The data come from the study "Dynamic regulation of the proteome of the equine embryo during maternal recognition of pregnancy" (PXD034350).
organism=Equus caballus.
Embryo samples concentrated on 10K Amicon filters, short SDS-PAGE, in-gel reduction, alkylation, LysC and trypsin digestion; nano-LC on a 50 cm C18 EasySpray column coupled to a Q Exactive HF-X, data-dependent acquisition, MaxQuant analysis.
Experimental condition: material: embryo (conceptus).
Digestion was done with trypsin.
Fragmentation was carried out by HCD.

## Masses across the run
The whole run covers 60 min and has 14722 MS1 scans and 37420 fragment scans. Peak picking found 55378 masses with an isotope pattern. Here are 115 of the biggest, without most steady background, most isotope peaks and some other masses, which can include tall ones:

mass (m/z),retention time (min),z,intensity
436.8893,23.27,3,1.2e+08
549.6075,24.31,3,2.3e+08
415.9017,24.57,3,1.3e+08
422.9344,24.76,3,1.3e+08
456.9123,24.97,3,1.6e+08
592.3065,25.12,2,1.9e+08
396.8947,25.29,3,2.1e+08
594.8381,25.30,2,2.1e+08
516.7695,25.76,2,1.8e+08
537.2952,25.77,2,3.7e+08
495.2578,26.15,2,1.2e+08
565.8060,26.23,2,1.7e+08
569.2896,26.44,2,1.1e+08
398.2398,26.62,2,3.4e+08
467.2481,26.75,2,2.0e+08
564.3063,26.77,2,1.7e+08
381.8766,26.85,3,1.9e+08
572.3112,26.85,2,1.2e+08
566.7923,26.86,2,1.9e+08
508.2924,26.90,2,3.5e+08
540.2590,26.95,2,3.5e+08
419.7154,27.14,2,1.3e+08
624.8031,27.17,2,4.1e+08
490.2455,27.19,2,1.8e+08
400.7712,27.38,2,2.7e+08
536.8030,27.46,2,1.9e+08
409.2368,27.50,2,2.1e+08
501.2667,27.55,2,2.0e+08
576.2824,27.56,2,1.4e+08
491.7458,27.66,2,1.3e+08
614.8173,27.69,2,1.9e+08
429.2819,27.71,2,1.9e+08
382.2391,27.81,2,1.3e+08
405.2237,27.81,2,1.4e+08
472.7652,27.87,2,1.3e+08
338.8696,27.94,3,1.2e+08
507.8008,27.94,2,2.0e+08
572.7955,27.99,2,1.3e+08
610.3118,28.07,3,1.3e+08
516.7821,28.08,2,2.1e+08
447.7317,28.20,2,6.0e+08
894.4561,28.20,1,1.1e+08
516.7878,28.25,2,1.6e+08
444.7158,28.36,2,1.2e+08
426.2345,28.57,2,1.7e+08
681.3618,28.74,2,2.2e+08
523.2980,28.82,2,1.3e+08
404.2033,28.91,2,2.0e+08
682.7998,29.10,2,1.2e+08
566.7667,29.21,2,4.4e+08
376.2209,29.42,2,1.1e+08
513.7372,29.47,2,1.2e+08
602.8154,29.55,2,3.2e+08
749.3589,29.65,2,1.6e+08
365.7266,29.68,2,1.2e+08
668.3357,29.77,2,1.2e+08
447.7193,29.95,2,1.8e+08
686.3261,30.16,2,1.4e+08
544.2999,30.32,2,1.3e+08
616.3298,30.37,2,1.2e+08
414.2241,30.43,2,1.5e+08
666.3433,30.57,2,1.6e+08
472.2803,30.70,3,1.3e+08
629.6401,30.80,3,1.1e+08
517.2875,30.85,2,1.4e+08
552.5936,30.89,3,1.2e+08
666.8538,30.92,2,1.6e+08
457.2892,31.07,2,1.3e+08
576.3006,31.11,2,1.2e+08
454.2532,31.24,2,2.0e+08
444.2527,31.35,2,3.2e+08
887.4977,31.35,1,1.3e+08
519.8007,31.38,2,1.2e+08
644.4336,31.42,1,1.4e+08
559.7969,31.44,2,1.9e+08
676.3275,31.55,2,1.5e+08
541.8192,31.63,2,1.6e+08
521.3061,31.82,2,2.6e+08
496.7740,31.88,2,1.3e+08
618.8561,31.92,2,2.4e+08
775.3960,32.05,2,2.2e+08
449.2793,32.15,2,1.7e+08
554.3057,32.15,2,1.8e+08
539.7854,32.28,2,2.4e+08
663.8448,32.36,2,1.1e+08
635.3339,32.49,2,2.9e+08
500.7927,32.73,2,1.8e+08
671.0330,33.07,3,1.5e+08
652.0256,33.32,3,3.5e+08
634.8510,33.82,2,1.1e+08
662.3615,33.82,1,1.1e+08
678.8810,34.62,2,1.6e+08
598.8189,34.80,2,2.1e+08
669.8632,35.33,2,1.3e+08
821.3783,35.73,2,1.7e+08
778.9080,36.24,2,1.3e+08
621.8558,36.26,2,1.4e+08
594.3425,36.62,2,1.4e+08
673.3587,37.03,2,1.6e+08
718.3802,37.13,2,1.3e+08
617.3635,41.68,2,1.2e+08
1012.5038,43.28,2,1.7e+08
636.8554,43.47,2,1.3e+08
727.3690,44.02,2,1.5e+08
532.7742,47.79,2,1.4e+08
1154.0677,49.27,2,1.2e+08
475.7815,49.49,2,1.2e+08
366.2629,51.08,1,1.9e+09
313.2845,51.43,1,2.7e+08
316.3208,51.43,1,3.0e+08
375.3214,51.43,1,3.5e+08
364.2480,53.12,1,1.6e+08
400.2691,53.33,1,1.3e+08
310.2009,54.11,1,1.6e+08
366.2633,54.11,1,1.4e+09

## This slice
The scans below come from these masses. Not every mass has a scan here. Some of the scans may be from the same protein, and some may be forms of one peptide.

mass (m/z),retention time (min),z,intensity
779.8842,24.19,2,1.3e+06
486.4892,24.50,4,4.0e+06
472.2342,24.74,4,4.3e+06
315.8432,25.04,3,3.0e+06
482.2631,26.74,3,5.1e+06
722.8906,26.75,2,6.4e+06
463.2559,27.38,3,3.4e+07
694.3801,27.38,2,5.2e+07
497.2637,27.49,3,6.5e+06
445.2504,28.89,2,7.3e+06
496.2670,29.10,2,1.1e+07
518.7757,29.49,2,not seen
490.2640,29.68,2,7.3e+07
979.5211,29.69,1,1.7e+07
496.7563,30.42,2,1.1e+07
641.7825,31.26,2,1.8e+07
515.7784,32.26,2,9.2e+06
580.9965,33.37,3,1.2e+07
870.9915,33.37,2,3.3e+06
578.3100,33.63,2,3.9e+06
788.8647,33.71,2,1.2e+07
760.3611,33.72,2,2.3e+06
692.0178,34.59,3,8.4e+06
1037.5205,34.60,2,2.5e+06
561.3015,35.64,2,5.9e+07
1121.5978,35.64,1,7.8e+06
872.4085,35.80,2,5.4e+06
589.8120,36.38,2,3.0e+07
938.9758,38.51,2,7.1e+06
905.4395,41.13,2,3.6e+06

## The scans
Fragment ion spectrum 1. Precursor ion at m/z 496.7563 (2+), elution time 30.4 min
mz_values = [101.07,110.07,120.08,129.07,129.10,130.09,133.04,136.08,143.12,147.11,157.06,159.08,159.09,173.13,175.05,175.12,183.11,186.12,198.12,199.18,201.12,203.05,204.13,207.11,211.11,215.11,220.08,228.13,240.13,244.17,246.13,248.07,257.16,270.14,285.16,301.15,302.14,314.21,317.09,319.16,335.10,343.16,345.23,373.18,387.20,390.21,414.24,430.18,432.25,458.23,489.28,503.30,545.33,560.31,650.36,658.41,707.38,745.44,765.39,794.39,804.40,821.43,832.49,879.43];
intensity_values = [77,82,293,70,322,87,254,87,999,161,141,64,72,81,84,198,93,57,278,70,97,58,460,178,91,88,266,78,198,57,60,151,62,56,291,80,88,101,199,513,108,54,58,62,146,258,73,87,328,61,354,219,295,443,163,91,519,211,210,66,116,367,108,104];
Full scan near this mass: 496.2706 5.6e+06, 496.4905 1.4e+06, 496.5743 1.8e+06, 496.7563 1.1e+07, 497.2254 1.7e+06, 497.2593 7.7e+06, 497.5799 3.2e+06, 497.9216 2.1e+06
Plausible peptides:
1. C[Carbamidomethyl]SSILLN[Deamidated]GK (prob. 99%)
Protein: Sodium/potassium-transporting ATPase subunit alpha-1 (ATP1A1, P18907)
Assigned peaks:
ion	m/z
y1	147.11
y2	204.13
y3	319.16
y4	432.25
y5	545.33
y6	658.41
y7	745.44
b2	248.07
b3	335.10
y1-H2O	129.10
y1-NH3	130.09
y2-H2O	186.12
y3-H2O	301.15
y4-H2O	414.24
b3-H2O	317.09
b4-H2O	430.18
a1	133.04
a2	220.08
internal-SIL	314.21

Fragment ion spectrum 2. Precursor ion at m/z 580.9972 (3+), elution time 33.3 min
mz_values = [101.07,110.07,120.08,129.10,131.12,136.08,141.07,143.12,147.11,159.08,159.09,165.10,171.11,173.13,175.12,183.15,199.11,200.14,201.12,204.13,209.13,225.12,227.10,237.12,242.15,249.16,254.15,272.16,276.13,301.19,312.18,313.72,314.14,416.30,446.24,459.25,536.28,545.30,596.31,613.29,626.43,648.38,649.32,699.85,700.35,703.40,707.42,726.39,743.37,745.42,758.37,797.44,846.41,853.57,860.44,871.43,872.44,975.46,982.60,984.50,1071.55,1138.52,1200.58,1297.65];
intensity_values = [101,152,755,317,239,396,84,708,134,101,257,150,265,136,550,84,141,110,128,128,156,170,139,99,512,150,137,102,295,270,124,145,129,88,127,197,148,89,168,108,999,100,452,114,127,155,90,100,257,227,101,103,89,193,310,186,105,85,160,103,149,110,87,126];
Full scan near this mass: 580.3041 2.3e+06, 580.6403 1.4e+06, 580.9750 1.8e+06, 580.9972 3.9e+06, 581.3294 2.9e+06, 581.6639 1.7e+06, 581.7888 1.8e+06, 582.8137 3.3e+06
Plausible peptides:
1. AVFQANQENIPILKR (prob. 99%)
Protein: Sodium/potassium-transporting ATPase subunit alpha-1 (ATP1A1, P18907)
Assigned peaks:
ion	m/z
y1	175.12
y3	416.30
y5	626.43
y5++	313.72
y7	853.57
y8	982.60
y11++	648.38
b2	171.11
b4	446.24
y3-NH3++	200.14
y12-H2O++	703.40
a2	143.12
imm(Q)	101.07
imm(F)	120.08
Likely also present: IQVTPESLQFHFHR (3+, m/z 580.31): b2 242.15, y2 312.18, y3 459.25, y4 596.31, y5 743.37, y6 871.43, y8 1071.55, y9 1200.58, y10 1297.65

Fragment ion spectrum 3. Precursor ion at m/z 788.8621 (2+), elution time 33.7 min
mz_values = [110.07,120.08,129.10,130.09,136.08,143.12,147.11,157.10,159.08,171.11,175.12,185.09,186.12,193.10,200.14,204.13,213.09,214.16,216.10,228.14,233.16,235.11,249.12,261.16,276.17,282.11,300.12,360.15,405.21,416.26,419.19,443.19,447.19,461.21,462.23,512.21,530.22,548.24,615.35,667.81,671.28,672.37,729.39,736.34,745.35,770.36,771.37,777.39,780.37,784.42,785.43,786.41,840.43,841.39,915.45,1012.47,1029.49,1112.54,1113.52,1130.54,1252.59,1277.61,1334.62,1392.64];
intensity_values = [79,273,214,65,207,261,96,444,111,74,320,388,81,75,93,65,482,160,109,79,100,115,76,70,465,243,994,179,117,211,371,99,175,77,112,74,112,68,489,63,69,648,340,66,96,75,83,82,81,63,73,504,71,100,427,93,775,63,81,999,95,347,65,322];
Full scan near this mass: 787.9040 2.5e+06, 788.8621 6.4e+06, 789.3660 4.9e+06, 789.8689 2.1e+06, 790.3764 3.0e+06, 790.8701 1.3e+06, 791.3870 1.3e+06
Plausible peptides:
1. SPDFTNENPLE[Carbamidomethyl]TR (prob. 55%)
2. SPDFTNE[Carbamidomethyl]NPLETR (prob. 15%)
The site of the modification is ambiguous.
Protein: Sodium/potassium-transporting ATPase subunit alpha-1 (ATP1A1, P18907), if the peptide is right
Assigned peaks for the leading candidate:
ion	m/z
y1	175.12
y2	276.17
y3	462.23
y5	672.37
y6	786.41
y7	915.45
y8	1029.49
y9	1130.54
y10	1277.61
y11	1392.64
y12++	745.35
b2	185.09
b3	300.12
b4	447.19
b5	548.24
y8-NH3	1012.47
y9-H2O	1112.54
y9-NH3	1113.52
y12-H2O++	736.34
b3-H2O	282.11
b5-H2O	530.22
a2	157.10
a4	419.19
internal-PD	213.09
internal-TN	216.10
internal-FT	249.12
internal-PDF	360.15
internal-PDFT	461.21
imm(F)	120.08

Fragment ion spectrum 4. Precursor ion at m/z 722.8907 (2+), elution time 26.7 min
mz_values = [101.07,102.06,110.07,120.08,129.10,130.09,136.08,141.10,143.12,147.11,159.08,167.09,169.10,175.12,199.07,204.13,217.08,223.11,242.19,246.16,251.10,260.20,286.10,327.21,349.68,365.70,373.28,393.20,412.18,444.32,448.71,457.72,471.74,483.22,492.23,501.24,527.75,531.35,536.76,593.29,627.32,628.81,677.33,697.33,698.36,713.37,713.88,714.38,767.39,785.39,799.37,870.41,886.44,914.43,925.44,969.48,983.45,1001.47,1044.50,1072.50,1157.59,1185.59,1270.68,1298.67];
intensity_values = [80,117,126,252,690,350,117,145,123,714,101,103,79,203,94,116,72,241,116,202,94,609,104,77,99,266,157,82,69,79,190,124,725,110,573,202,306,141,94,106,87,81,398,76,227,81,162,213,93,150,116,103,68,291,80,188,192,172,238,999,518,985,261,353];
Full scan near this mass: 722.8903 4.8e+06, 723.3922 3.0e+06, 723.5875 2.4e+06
Plausible peptides:
1. RAVAGD[Carbamidomethyl]ASESALLK (prob. 70%)
Protein: Sodium/potassium-transporting ATPase subunit alpha-1 (ATP1A1, P18907), if the peptide is right
Assigned peaks:
ion	m/z
y1	147.11
y2	260.20
y3	373.28
y4	444.32
y5	531.35
b3	327.21
b6	627.32
b7	698.36
b7++	349.68
b8	785.39
b8++	393.20
b9	914.43
b9++	457.72
b10	1001.47
b10++	501.24
b11	1072.50
b11++	536.76
b12	1185.59
b12++	593.29
b13	1298.67
y1-H2O	129.10
y1-NH3	130.09
y2-H2O	242.19
y7-NH3++	365.70
y13-H2O	1270.68
b8-H2O	767.39
b9-H2O++	448.71
b10-H2O	983.45
b10-H2O++	492.23
b11-H2O++	527.75
a9	886.44
a11	1044.50
a12	1157.59
p-H2O++	713.88
p-NH3++	714.38
internal-AS	159.08
internal-SE-H2O	199.07
internal-SE	217.08
imm(E)	102.06

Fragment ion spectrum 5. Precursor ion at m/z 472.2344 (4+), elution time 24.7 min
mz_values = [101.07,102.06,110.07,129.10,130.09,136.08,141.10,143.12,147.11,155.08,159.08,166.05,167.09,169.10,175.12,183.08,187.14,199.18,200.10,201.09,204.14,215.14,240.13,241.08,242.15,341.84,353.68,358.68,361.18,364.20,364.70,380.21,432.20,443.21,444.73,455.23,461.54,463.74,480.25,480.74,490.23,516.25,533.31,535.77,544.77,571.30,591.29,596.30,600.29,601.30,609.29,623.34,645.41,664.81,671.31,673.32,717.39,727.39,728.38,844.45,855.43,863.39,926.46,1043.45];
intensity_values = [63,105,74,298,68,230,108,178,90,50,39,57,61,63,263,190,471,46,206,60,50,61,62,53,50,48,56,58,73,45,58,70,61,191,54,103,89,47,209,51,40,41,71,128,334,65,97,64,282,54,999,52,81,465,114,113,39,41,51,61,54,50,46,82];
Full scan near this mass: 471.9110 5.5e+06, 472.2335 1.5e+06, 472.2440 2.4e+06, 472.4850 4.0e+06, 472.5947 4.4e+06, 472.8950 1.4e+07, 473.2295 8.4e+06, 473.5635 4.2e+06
Plausible peptides:
1. GGGRDKYEPAAISEHGNK (prob. 90%)
Protein: Sodium/potassium-transporting ATPase subunit alpha-1 (ATP1A1, P18907)
Assigned peaks:
ion	m/z
y1	147.11
y4	455.23
y6	671.31
y8	855.43
y9	926.46
y9++	463.74
y10+++	341.84
y16+++	591.29
b6	571.30
b8	863.39
b8++	432.20
b10++	516.25
y1-H2O	129.10
y1-NH3	130.09
b7-H2O++	358.68
imm(E)	102.06
imm(H)	110.07
imm(Y)	136.08

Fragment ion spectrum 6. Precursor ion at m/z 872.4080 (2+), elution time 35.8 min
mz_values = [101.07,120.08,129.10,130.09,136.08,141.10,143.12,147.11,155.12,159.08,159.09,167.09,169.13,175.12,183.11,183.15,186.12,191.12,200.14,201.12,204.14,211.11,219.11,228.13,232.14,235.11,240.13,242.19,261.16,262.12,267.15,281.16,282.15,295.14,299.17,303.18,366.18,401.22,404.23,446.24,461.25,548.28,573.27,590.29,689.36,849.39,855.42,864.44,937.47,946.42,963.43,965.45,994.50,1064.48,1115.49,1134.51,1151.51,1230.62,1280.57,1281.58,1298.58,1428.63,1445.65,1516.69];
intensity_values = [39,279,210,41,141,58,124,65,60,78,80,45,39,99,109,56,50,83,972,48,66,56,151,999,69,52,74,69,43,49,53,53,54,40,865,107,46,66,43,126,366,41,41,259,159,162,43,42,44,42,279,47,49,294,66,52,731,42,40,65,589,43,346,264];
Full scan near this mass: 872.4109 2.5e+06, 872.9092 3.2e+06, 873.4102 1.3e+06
Plausible peptides: unknown

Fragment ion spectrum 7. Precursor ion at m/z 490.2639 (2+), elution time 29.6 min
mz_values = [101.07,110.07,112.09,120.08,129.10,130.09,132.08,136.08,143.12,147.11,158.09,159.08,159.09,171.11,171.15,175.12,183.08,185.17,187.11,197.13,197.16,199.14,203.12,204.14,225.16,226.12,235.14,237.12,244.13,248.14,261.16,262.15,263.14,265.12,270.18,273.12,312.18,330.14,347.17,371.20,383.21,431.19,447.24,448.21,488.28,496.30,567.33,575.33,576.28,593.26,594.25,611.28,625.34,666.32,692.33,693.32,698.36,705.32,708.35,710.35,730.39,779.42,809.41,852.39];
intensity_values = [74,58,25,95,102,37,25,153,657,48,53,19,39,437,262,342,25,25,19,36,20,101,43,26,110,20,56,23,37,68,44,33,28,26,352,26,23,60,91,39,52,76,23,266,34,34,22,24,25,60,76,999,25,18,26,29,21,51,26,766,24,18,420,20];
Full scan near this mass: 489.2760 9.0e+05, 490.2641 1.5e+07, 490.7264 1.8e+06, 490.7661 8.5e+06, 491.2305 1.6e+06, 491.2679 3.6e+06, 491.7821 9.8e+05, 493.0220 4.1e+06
Plausible peptides:
1. GIVVYTGDR (prob. 99%)
Protein: Sodium/potassium-transporting ATPase subunit alpha-1 (ATP1A1, P18907)
Assigned peaks:
ion	m/z
y1	175.12
y3	347.17
y4	448.21
y5	611.28
y6	710.35
y7	809.41
b2	171.11
b3	270.18
y1-NH3	158.09
y2-NH3	273.12
y3-NH3	330.14
y4-NH3	431.19
y5-H2O	593.26
y5-NH3	594.25
y6-H2O	692.33
y6-NH3	693.32
a2	143.12
internal-TG	159.08
internal-VV-CO	171.15
internal-VV	199.14
internal-VY-CO	235.14
internal-YT-CO	237.12
internal-VY	263.14
internal-YT	265.12
imm(R-NH3)	112.09
imm(Y)	136.08

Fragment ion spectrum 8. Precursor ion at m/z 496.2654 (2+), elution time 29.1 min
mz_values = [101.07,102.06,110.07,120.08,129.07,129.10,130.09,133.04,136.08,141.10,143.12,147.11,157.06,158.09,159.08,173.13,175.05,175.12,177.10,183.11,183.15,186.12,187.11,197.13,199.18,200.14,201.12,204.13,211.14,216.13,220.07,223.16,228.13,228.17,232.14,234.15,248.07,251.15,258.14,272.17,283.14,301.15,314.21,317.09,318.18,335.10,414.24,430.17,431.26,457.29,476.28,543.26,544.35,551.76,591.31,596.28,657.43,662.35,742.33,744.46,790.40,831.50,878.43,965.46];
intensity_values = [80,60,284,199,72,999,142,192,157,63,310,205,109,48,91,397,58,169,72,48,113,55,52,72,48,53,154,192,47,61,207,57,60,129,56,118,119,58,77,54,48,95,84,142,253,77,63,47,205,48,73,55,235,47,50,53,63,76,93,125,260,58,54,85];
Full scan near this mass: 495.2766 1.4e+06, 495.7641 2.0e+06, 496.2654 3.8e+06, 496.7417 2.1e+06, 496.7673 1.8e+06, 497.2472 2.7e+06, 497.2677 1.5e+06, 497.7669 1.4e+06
Relative to scan 1, this peptide measures about 0.98 Da lighter. The peaks in common include that scan's b2, b3, y1 and y2. Shifted by that mass: scan 1's y3 to 318.18, y4 to 431.26, y5 to 544.35, y6 to 657.43, y7 to 744.46.
Plausible peptides:
1. C[Carbamidomethyl]SSILLNGK (prob. 99%)
Protein: Sodium/potassium-transporting ATPase subunit alpha-1 (ATP1A1, P18907)
Assigned peaks:
ion	m/z
y1	147.11
y2	204.13
y3	318.18
y4	431.26
y4++	216.13
y5	544.35
y6	657.43
y7	744.46
b2	248.07
b3	335.10
y1-H2O	129.10
y1-NH3	130.09
y2-H2O	186.12
y2-NH3	187.11
y3-NH3	301.15
y4-NH3	414.24
b3-H2O	317.09
b4-H2O	430.17
b5-H2O	543.26
a1	133.04
a2	220.07
internal-SIL	314.21

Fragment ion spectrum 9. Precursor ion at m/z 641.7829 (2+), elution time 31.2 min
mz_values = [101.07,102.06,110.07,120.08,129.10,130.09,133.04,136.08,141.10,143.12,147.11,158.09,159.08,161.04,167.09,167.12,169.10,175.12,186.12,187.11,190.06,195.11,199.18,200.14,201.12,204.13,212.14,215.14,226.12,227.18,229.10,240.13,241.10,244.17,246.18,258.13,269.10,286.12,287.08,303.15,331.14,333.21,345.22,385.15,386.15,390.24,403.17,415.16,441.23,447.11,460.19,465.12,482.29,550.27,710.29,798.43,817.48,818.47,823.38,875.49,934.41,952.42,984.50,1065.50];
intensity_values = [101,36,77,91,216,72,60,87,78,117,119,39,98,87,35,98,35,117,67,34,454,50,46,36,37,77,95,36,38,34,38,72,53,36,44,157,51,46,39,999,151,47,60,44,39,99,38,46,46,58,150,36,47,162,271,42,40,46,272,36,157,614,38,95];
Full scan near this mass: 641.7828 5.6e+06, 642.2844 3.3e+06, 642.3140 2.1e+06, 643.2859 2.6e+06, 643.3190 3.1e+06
Plausible peptides:
1. [Carbamidomethyl]-C[Carbamidomethyl]IELC[Carbamidomethyl]C[Carbamidomethyl]GSVK (prob. 75%)
Protein: Sodium/potassium-transporting ATPase subunit alpha-1 (ATP1A1, P18907), if the peptide is right
Assigned peaks:
ion	m/z
y1	147.11
y2	246.18
y3	333.21
y4	390.24
y5	550.27
y6	710.29
y7	823.38
y8	952.42
y9	1065.50
b2	331.14
b3	460.19
y1-H2O	129.10
y1-NH3	130.09
y8-H2O	934.41
a1	190.06
a2	303.15
internal-SV-H2O	169.10
internal-SV	187.11
internal-ELC[Carbamidomethyl]-H2O	385.15
internal-ELC[Carbamidomethyl]	403.17
internal-C[Carbamidomethyl]C[Carbamidomethyl]GS	465.12
imm(E)	102.06
imm(C(cam))	133.04

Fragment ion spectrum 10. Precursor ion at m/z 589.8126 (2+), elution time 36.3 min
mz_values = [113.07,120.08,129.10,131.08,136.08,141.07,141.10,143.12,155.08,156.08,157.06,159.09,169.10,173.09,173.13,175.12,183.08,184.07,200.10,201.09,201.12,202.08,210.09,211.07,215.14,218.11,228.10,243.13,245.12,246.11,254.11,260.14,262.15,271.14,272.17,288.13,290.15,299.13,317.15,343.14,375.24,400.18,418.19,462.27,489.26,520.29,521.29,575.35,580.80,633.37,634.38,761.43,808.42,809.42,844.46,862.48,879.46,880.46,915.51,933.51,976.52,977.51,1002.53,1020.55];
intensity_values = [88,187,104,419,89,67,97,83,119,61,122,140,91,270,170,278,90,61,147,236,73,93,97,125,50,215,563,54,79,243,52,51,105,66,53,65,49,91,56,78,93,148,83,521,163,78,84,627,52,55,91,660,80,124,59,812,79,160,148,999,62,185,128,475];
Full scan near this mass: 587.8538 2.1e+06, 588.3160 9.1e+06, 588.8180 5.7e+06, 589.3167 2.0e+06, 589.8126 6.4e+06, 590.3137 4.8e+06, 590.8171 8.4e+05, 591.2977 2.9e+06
Plausible peptides:
1. [Carbamidomethyl]-TSATWLSLSR (prob. 85%)
Protein: Sodium/potassium-transporting ATPase subunit alpha-1 (ATP1A1, P18907)
Assigned peaks:
ion	m/z
y1	175.12
y2	262.15
y3	375.24
y4	462.27
y5	575.35
y6	761.43
y7	862.48
y8	933.51
y9	1020.55
b2	246.11
b3	317.15
b4	418.19
y2-NH3	245.12
y7-H2O	844.46
y8-H2O	915.51
y9-H2O	1002.53
b2-H2O	228.10
b3-H2O	299.13
b4-H2O	400.18
a1	131.08
a2	218.11
internal-AT-H2O	155.08
internal-AT	173.09
internal-LS-CO	173.13
internal-LS	201.12
internal-TW-CO	260.14
internal-TW	288.13
imm(W)	159.09

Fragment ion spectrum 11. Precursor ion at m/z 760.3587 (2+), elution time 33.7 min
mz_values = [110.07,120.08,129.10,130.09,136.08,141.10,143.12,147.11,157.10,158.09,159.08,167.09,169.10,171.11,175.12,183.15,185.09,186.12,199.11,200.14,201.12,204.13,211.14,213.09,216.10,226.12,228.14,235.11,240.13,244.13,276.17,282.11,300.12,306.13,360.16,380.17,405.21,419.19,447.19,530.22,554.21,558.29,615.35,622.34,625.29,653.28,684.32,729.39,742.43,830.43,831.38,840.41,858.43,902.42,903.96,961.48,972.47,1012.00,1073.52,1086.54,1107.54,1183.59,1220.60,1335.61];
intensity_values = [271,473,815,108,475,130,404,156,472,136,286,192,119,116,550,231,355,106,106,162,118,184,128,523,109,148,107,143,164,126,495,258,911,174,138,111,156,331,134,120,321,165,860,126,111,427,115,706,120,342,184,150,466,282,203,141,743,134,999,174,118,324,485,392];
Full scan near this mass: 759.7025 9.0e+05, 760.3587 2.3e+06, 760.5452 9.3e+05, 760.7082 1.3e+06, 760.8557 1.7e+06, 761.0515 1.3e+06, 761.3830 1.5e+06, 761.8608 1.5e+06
Plausible peptides:
1. SPDFTNENPLETR (prob. 90%)
Protein: Sodium/potassium-transporting ATPase subunit alpha-1 (ATP1A1, P18907)
Assigned peaks:
ion	m/z
y1	175.12
y2	276.17
y3	405.21
y5	615.35
y6	729.39
y7	858.43
y8	972.47
y9	1073.52
y10	1220.60
y11	1335.61
b2	185.09
b3	300.12
b4	447.19
y1-NH3	158.09
y7-H2O	840.41
b3-H2O	282.11
b5-H2O	530.22
a2	157.10
a4	419.19
internal-PL-CO	183.15
internal-PL	211.14
internal-PD	213.09
internal-TN	216.10
internal-PDF	360.16
imm(F)	120.08

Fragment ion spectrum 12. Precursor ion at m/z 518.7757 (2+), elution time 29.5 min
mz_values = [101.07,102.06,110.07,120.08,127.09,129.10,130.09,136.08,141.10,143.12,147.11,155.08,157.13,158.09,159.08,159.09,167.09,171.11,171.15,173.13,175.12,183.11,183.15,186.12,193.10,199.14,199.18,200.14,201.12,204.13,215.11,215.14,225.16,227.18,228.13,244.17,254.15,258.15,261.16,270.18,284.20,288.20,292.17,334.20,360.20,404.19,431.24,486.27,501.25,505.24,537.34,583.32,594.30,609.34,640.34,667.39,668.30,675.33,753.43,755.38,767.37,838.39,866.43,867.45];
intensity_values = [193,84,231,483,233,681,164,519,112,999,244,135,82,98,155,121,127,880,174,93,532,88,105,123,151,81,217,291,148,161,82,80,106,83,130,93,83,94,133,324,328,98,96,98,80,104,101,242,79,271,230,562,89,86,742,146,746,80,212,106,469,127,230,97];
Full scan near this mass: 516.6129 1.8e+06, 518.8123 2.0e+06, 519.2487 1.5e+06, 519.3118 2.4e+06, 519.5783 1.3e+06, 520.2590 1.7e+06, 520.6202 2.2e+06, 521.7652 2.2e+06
Relative to scan 7, this peptide measures about 57.02 Da heavier. Shared peaks include scan 7's b2, b3 and y1. Shifted by that mass: scan 7's y3 to 404.19, y4 to 505.24, y5 to 668.30, y6 to 767.37, y7 to 866.43.
Plausible peptides:
1. GIVVYTGD[Carbamidomethyl]R (prob. 75%)
Protein: Sodium/potassium-transporting ATPase subunit alpha-1 (ATP1A1, P18907), if the peptide is right
Assigned peaks:
ion	m/z
y1	175.12
y3	404.19
y4	505.24
y5	668.30
y6	767.37
y7	866.43
b2	171.11
b3	270.18
y1-NH3	158.09
a2	143.12
imm(Y)	136.08

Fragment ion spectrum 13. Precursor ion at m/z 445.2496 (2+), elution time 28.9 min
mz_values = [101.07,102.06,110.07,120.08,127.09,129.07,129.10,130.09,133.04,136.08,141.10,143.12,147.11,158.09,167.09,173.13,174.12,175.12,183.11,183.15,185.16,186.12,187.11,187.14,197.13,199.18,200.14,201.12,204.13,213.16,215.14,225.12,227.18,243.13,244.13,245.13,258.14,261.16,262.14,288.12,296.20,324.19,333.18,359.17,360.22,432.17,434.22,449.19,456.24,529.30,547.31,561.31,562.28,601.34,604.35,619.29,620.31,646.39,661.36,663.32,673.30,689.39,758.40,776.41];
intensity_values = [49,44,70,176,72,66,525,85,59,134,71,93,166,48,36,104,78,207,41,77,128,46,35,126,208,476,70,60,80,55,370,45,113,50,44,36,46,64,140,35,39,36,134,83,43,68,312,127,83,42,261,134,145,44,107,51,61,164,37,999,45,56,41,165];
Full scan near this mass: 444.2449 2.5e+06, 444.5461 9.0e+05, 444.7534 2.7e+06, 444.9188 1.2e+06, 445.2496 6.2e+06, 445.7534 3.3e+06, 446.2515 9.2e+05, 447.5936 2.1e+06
Plausible peptides:
1. IITLC[Carbamidomethyl]NR (prob. 99%)
Protein: a variant or close relative of Sodium/potassium-transporting ATPase subunit alpha-1 (ATP1A1, P18907)
Assigned peaks:
ion	m/z
y1	175.12
y3	449.19
y4	562.28
y5	663.32
y6	776.41
b2	227.18
b5	601.34
y1-NH3	158.09
y3-NH3	432.17
y6-H2O	758.40
a2	199.18
imm(C(cam))	133.04

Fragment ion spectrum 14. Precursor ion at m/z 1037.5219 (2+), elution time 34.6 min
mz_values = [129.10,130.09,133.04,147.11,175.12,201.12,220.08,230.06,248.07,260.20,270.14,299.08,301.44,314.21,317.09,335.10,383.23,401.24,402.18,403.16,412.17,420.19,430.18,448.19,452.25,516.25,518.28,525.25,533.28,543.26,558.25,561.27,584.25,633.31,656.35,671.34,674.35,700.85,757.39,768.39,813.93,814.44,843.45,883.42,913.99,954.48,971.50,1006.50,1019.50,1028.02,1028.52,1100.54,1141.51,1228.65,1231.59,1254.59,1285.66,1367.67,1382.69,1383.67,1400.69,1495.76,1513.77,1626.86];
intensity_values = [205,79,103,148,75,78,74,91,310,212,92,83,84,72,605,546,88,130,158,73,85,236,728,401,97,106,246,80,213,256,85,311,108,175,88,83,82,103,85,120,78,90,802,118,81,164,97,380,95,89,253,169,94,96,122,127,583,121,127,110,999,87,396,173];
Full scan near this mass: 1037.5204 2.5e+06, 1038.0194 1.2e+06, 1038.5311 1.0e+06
Compared with scan 1, this peptide measures about 1081.53 Da heavier. Recurring here: that scan's b2, b3 and y1. Shifted by that mass: scan 1's y2 to 1285.66 (y11 here), y3 to 1400.69 (y12 here), y4 to 1513.77 (y13 here), y5 to 1626.86 (y14 here).
Plausible peptides:
1. C[Carbamidomethyl]SSILLN[Deamidated]GKEQPLDEELK (prob. 99%)
Protein: Sodium/potassium-transporting ATPase subunit alpha-1 (ATP1A1, P18907)
Assigned peaks:
ion	m/z
y1	147.11
y2	260.20
y4	518.28
y5	633.31
y7	843.45
y8	971.50
y9	1100.54
y11	1285.66
y12	1400.69
y12++	700.85
y13	1513.77
y13++	757.39
y14	1626.86
y14++	813.93
y16++	913.99
b2	248.07
b3	335.10
b4	448.19
b5	561.27
b6	674.35
b11	1231.59
y1-H2O	129.10
y1-NH3	130.09
y8-NH3	954.48
y12-H2O	1382.69
y12-NH3	1383.67
y13-H2O	1495.76
b2-H2O	230.06
b3-H2O	317.09
b4-H2O	430.18
b5-H2O	543.26
b6-H2O	656.35
a1	133.04
a2	220.08
a4	420.19
a5	533.28
p-H2O++	1028.52
internal-SI	201.12
internal-SIL	314.21
internal-SSIL	401.24
internal-PLDEE	584.25
y14++ 13C	814.44

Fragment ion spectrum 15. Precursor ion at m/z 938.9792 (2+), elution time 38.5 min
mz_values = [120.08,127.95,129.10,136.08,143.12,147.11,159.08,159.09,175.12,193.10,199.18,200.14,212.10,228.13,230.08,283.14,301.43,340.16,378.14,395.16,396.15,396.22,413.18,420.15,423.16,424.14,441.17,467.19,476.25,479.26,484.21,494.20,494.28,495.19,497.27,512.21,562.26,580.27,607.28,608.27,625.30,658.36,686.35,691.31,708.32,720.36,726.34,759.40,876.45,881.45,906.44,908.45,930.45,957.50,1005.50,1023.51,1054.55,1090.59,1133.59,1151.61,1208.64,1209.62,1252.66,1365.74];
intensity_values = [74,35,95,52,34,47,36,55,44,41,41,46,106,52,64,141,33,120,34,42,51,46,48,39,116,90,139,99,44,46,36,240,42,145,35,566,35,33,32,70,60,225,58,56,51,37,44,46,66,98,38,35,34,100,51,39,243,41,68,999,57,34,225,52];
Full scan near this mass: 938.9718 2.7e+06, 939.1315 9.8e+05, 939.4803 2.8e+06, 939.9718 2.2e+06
Plausible peptides:
1. D[Carbamidomethyl]GPNALTPPPTTPEWVK (prob. 65%)
2. [Carbamidomethyl]-DGPNALTPPPTTPEWVK (prob. 5%)
The site of the modification is ambiguous.
Protein: Sodium/potassium-transporting ATPase subunit alpha-1 (ATP1A1, P18907), if the peptide is right
Assigned peaks for the leading candidate:
ion	m/z
y1	147.11
y5	658.36
y6	759.40
y8	957.50
y9	1054.55
y10	1151.61
y11	1252.66
y12	1365.74
b2	230.08
b4	441.17
b5	512.21
b6	625.30
b7	726.34
y1-H2O	129.10
y10-H2O	1133.59
b4-H2O	423.16
b4-NH3	424.14
b5-H2O	494.20
b5-NH3	495.19
b6-H2O	607.28
b6-NH3	608.27
b7-H2O	708.32
p-NH3++	930.45
internal-PN	212.10
internal-PNA	283.14
internal-GPNA	340.16
internal-PEW	413.18
internal-PNALT	497.27
imm(W)	159.09

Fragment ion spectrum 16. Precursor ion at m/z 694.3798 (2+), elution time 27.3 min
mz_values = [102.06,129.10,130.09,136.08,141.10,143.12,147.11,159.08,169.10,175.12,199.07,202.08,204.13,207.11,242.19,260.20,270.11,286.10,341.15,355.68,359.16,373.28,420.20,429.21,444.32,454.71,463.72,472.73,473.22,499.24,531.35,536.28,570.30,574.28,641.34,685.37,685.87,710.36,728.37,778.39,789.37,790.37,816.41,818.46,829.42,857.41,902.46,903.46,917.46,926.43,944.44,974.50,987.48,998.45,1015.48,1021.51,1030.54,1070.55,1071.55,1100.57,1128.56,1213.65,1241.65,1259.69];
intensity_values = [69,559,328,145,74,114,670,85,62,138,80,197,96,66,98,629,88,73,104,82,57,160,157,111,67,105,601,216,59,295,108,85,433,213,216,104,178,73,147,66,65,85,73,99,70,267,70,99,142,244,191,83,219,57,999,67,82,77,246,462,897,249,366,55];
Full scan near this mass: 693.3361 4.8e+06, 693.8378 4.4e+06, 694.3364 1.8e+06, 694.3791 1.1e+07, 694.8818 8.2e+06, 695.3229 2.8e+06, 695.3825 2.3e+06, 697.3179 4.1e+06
Plausible peptides:
1. RAVAGDASESALLK (prob. 99%)
Protein: Sodium/potassium-transporting ATPase subunit alpha-1 (ATP1A1, P18907)
Assigned peaks:
ion	m/z
y1	147.11
y2	260.20
y3	373.28
y4	444.32
y5	531.35
y8	818.46
b6	570.30
b7	641.34
b8	728.37
b9	857.41
b9++	429.21
b10	944.44
b10++	472.73
b11	1015.48
b12	1128.56
b13	1241.65
y1-H2O	129.10
y1-NH3	130.09
y2-H2O	242.19
y13-H2O	1213.65
b8-H2O	710.36
b8-H2O++	355.68
b9-H2O++	420.20
b10-H2O	926.43
b10-H2O++	463.72
b11-NH3	998.45
b11-H2O++	499.24
a9	829.42
a11	987.48
a12	1100.57
p-H2O++	685.37
p-NH3++	685.87
internal-AS	159.08
imm(E)	102.06

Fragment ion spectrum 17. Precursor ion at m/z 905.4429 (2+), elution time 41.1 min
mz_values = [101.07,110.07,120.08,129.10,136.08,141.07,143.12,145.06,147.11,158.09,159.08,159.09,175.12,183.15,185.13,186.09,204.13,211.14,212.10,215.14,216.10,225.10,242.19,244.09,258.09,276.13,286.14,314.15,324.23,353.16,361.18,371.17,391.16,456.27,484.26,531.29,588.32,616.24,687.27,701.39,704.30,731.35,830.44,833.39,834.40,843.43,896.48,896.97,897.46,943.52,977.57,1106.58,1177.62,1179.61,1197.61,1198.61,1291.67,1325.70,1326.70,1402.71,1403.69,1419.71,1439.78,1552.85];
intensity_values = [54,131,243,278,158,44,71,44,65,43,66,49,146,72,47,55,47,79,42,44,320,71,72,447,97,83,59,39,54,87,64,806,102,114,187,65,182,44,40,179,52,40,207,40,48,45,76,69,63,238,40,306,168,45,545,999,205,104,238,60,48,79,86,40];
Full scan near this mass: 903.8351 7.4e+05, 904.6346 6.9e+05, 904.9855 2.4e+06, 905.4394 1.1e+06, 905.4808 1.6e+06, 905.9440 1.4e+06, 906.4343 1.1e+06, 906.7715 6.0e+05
Plausible peptides:
1. D[Carbamidomethyl]AFQNAYLELGGLGER (prob. 50%)
2. [Carbamidomethyl]-DAFQNAYLELGGLGER (prob. 25%)
The site of the modification is ambiguous.
Protein: Sodium/potassium-transporting ATPase subunit alpha-1 (ATP1A1, P18907), if the peptide is right
Assigned peaks for the leading candidate:
ion	m/z
y1	175.12
y3	361.18
y5	531.29
y6	588.32
y7	701.39
y8	830.44
y9	943.52
y10	1106.58
y11	1177.62
y12	1291.67
y13	1419.71
b2	244.09
b3	391.16
b6	704.30
y1-NH3	158.09
y13-NH3	1402.71
b5-NH3	616.24
b6-NH3	687.27
a1	145.06
a2	216.10
internal-NA	186.09
internal-QNA	314.15
imm(Q)	101.07
imm(F)	120.08
imm(Y)	136.08

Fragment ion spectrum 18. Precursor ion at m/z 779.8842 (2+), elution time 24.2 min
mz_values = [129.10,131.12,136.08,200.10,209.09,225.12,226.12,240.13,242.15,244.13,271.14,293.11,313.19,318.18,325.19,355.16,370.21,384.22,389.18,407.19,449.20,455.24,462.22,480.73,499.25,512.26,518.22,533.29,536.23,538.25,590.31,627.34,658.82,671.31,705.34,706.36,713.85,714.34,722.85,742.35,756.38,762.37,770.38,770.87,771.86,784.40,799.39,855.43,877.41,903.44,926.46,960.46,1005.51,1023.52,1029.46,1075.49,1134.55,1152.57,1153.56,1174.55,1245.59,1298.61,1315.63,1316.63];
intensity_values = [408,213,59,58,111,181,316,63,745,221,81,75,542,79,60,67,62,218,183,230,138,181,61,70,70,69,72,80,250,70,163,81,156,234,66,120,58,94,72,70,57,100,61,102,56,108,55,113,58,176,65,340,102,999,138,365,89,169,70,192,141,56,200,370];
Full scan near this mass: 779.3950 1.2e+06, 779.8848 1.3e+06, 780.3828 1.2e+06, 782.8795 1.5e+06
Compared with scan 5, the neutral mass is about 327.15 Da lighter. The peaks in common include scan 5's y4, y6, y8 and y9. Moved by the same mass: scan 5's b8 to 536.23 (b4 here).
Plausible peptides:
1. DKYEPAAISEHGNK (prob. 90%)
Protein: Sodium/potassium-transporting ATPase subunit alpha-1 (ATP1A1, P18907)
Assigned peaks:
ion	m/z
y3	318.18
y4	455.24
y6	671.31
y7	784.40
y8	855.43
y9	926.46
y10	1023.52
y10++	512.26
y11	1152.57
y12	1315.63
b2	244.13
b3	407.19
b4	536.23
b12	1298.61
y1-H2O	129.10
y10-H2O	1005.51
y11-H2O	1134.55
y13-NH3++	713.85
b2-H2O	226.12
b3-H2O	389.18
b4-H2O	518.22
p-H2O++	770.87
internal-PAA	240.13
imm(Y)	136.08

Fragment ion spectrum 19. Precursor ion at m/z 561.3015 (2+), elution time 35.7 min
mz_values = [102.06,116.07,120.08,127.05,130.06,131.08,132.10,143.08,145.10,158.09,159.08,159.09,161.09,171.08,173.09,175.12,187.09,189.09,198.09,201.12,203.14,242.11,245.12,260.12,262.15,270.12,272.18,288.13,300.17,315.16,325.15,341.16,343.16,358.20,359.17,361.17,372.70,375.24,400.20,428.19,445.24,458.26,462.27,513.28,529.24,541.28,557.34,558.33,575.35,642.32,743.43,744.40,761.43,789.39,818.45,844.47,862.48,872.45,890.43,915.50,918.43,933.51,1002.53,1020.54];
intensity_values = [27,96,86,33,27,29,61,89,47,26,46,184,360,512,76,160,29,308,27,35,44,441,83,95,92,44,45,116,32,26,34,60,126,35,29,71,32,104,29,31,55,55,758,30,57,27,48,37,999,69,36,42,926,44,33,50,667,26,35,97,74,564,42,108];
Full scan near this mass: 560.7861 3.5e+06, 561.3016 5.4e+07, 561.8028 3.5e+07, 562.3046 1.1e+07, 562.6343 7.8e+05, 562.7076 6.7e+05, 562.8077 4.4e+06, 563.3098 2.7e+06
Against scan 10, the neutral mass is about 57.02 Da lighter. Shared peaks include scan 10's y2, y3, y4, y5, y6, y7, y8 and y9. Moved by the same mass: scan 10's b2 to 189.09, b3 to 260.12, b4 to 361.17.
Plausible peptides:
1. TSATWLSLSR (prob. 99%)
Protein: Sodium/potassium-transporting ATPase subunit alpha-1 (ATP1A1, P18907)
Assigned peaks:
ion	m/z
y1	175.12
y2	262.15
y3	375.24
y4	462.27
y5	575.35
y6	761.43
y7	862.48
y8	933.51
y9	1020.54
b2	189.09
b3	260.12
b4	361.17
y1-NH3	158.09
y2-NH3	245.12
y3-NH3	358.20
y4-NH3	445.24
y5-H2O	557.34
y5-NH3	558.33
y6-H2O	743.43
y6-NH3	744.40
y6-NH3++	372.70
y7-H2O	844.47
y8-H2O	915.50
y8-H2O++	458.26
y9-H2O	1002.53
b2-H2O	171.08
b3-H2O	242.11
b4-H2O	343.16
b5-H2O	529.24
b6-H2O	642.32
a2	161.09
internal-SA-CO	131.08
internal-AT-CO	145.10
internal-SA	159.08
internal-AT	173.09
internal-LS	201.12
internal-TW-H2O	270.12
internal-WL-CO	272.18
internal-TW	288.13
internal-WL	300.17
internal-ATW-H2O	341.16
internal-ATW	359.17
imm(W)	159.09

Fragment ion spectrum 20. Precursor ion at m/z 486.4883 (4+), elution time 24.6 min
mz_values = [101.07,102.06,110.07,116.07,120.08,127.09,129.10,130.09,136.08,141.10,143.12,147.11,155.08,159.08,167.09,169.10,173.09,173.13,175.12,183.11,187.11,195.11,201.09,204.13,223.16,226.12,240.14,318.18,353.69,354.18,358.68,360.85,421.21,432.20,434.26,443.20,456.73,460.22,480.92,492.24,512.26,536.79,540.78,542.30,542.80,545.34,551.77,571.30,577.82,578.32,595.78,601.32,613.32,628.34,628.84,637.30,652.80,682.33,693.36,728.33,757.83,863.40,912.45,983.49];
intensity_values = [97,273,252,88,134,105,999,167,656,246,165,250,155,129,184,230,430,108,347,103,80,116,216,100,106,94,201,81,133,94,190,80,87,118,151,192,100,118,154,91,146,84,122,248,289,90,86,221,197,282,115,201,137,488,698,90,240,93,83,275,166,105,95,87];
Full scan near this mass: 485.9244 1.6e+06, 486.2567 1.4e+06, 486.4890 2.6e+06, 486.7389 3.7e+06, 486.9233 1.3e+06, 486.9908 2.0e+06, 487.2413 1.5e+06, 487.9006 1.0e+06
Against scan 5, the neutral mass is about 57.02 Da heavier. Recurring here: that scan's b6, b8, b8++ and y1. Moved by the same mass, divided by the ion's charge: scan 5's y4 to 512.26, y6 to 728.33, y8 to 912.45, y9 to 983.49, y9++ to 492.24.
Plausible peptides:
1. GGGRDKYEPAAISEH[Carbamidomethyl]GNK (prob. 70%)
Protein: Sodium/potassium-transporting ATPase subunit alpha-1 (ATP1A1, P18907), if the peptide is right
Assigned peaks:
ion	m/z
y1	147.11
y3	318.18
y4	512.26
y6	728.33
y7++	421.21
y8	912.45
y8++	456.73
y9	983.49
y9++	492.24
y10++	540.78
y10+++	360.85
b5	443.20
b6	571.30
b8	863.40
b8++	432.20
b11++	551.77
y1-H2O	129.10
y1-NH3	130.09
b7-H2O++	358.68
internal-PAA	240.14
imm(E)	102.06
imm(H)	110.07
imm(Y)	136.08

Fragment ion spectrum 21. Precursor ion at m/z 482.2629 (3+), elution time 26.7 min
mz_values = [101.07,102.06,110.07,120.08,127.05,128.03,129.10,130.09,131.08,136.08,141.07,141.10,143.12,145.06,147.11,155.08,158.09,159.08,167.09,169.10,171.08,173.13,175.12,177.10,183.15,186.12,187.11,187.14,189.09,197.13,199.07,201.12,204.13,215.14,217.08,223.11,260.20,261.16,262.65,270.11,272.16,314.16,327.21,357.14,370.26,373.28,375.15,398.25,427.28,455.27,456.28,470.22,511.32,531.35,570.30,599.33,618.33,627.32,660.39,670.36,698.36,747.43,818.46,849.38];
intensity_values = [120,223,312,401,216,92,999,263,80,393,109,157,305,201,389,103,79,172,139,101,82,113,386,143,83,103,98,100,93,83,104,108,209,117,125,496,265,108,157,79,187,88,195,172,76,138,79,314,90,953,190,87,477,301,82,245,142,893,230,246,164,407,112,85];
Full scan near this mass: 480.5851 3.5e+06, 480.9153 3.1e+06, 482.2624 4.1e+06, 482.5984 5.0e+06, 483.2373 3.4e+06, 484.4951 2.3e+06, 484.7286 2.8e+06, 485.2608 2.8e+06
Plausible peptides: unknown

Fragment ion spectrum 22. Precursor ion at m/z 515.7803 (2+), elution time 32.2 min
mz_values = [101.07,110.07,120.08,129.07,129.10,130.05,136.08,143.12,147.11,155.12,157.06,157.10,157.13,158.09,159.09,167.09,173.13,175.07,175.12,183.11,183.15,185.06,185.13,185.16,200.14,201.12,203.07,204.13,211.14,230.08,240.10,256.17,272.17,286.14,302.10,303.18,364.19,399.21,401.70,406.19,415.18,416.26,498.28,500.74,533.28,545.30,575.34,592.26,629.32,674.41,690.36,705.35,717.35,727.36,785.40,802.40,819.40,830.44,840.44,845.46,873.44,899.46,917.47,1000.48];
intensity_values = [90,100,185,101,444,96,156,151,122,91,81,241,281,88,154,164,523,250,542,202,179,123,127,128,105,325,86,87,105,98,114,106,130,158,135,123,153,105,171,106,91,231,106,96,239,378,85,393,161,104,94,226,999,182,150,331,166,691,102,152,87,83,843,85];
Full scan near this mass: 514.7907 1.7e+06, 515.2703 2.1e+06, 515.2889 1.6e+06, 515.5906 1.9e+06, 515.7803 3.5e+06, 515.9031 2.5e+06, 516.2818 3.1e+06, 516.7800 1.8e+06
Plausible peptides:
1. LSLD[Carbamidomethyl]ELQR (prob. 75%)
Protein: Sodium/potassium-transporting ATPase subunit alpha-1 (ATP1A1, P18907), if the peptide is right
Assigned peaks:
ion	m/z
y1	175.12
y2	303.18
y3	416.26
y4	545.30
y5	717.35
y6	830.44
y7	917.47
b2	201.12
y1-NH3	158.09
y7-H2O	899.46
b2-H2O	183.11
a2	173.13
internal-LD[Carbamidomethyl]E	415.18
imm(Q)	101.07

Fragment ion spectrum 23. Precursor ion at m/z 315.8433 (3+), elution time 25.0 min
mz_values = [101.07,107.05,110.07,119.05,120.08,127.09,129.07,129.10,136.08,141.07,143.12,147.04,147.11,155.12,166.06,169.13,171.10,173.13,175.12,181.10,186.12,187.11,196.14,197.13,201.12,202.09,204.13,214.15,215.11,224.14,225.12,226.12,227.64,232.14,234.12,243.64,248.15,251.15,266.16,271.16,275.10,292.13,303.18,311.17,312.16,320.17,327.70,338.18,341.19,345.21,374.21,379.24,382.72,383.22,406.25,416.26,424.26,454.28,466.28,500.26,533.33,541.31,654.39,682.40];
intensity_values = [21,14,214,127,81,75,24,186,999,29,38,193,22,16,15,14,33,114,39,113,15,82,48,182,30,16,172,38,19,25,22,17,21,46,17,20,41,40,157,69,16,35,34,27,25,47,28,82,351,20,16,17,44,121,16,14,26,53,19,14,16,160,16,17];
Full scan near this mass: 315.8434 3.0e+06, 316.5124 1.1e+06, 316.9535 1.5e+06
Plausible peptides:
1. YQLSIHK[Carbamidomethyl] (prob. 40%)
2. YQLSIH[Carbamidomethyl]K (prob. 30%)
The site of the modification is ambiguous.
Protein: Sodium/potassium-transporting ATPase subunit alpha-1 (ATP1A1, P18907), if the peptide is right
Assigned peaks for the leading candidate:
ion	m/z
y1	204.13
y2	341.19
y2++	171.10
y3	454.28
y3++	227.64
y4	541.31
y4++	271.16
y5	654.39
y5++	327.70
b2	292.13
y1-H2O	186.12
y1-NH3	187.11
y6-H2O++	382.72
y6-NH3++	383.22
b2-NH3	275.10
internal-LS-CO	173.13
internal-LS	201.12
internal-IH	251.15
internal-SIH-H2O	320.17
internal-SIH	338.18
imm(Q)	101.07
imm(H)	110.07
imm(Y)	136.08

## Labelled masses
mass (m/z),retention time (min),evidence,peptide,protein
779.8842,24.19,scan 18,DKYEPAAISEHGNK,ATP1A1
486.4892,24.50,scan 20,GGGRDKYEPAAISEH[Carbamidomethyl]GNK (uncertain),"ATP1A1, if the peptide is right"
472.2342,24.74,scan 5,GGGRDKYEPAAISEHGNK,ATP1A1
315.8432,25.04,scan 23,YQLSIHK[Carbamidomethyl] (only a guess),"ATP1A1, if the peptide is right"
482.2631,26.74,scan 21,no label,-
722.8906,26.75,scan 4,RAVAGD[Carbamidomethyl]ASESALLK (uncertain),"ATP1A1, if the peptide is right"
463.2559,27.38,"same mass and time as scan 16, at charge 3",RAVAGDASESALLK,ATP1A1
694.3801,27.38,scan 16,RAVAGDASESALLK,ATP1A1
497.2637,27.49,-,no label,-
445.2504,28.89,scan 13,IITLC[Carbamidomethyl]NR,a variant or close relative of ATP1A1
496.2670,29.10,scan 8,C[Carbamidomethyl]SSILLNGK,ATP1A1
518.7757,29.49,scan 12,GIVVYTGD[Carbamidomethyl]R (uncertain),"ATP1A1, if the peptide is right"
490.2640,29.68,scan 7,GIVVYTGDR,ATP1A1
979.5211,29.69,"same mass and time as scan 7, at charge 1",GIVVYTGDR,ATP1A1
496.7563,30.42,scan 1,C[Carbamidomethyl]SSILLN[Deamidated]GK,ATP1A1
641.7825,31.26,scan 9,[Carbamidomethyl]-C[Carbamidomethyl]IELC[Carbamidomethyl]C[Carbamidomethyl]GSVK (uncertain),"ATP1A1, if the peptide is right"
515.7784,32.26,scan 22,LSLD[Carbamidomethyl]ELQR (uncertain),"ATP1A1, if the peptide is right"
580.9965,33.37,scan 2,AVFQANQENIPILKR,ATP1A1
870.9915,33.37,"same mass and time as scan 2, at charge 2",AVFQANQENIPILKR,ATP1A1
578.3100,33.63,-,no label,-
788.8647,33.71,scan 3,SPDFTNENPLE[Carbamidomethyl]TR (uncertain),"ATP1A1, if the peptide is right"
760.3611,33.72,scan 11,SPDFTNENPLETR,ATP1A1
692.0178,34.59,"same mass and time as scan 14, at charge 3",C[Carbamidomethyl]SSILLN[Deamidated]GKEQPLDEELK,ATP1A1
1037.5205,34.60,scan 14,C[Carbamidomethyl]SSILLN[Deamidated]GKEQPLDEELK,ATP1A1
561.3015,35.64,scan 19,TSATWLSLSR,ATP1A1
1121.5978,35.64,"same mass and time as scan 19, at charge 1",TSATWLSLSR,ATP1A1
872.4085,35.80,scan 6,no label,-
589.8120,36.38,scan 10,[Carbamidomethyl]-TSATWLSLSR,ATP1A1
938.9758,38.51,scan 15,D[Carbamidomethyl]GPNALTPPPTTPEWVK (uncertain),"ATP1A1, if the peptide is right"
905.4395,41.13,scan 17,D[Carbamidomethyl]AFQNAYLELGGLGER (only a guess),"ATP1A1, if the peptide is right"

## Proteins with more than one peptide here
- Scans 1, 2, 5, 7, 8, 10, 11, 13, 14, 16, 18 and 19: 10 peptides of Sodium/potassium-transporting ATPase subunit alpha-1 (ATP1A1, P18907) or of its close relatives. Scans 3, 4, 9, 12, 15, 17, 20, 22 and 23 may belong here too.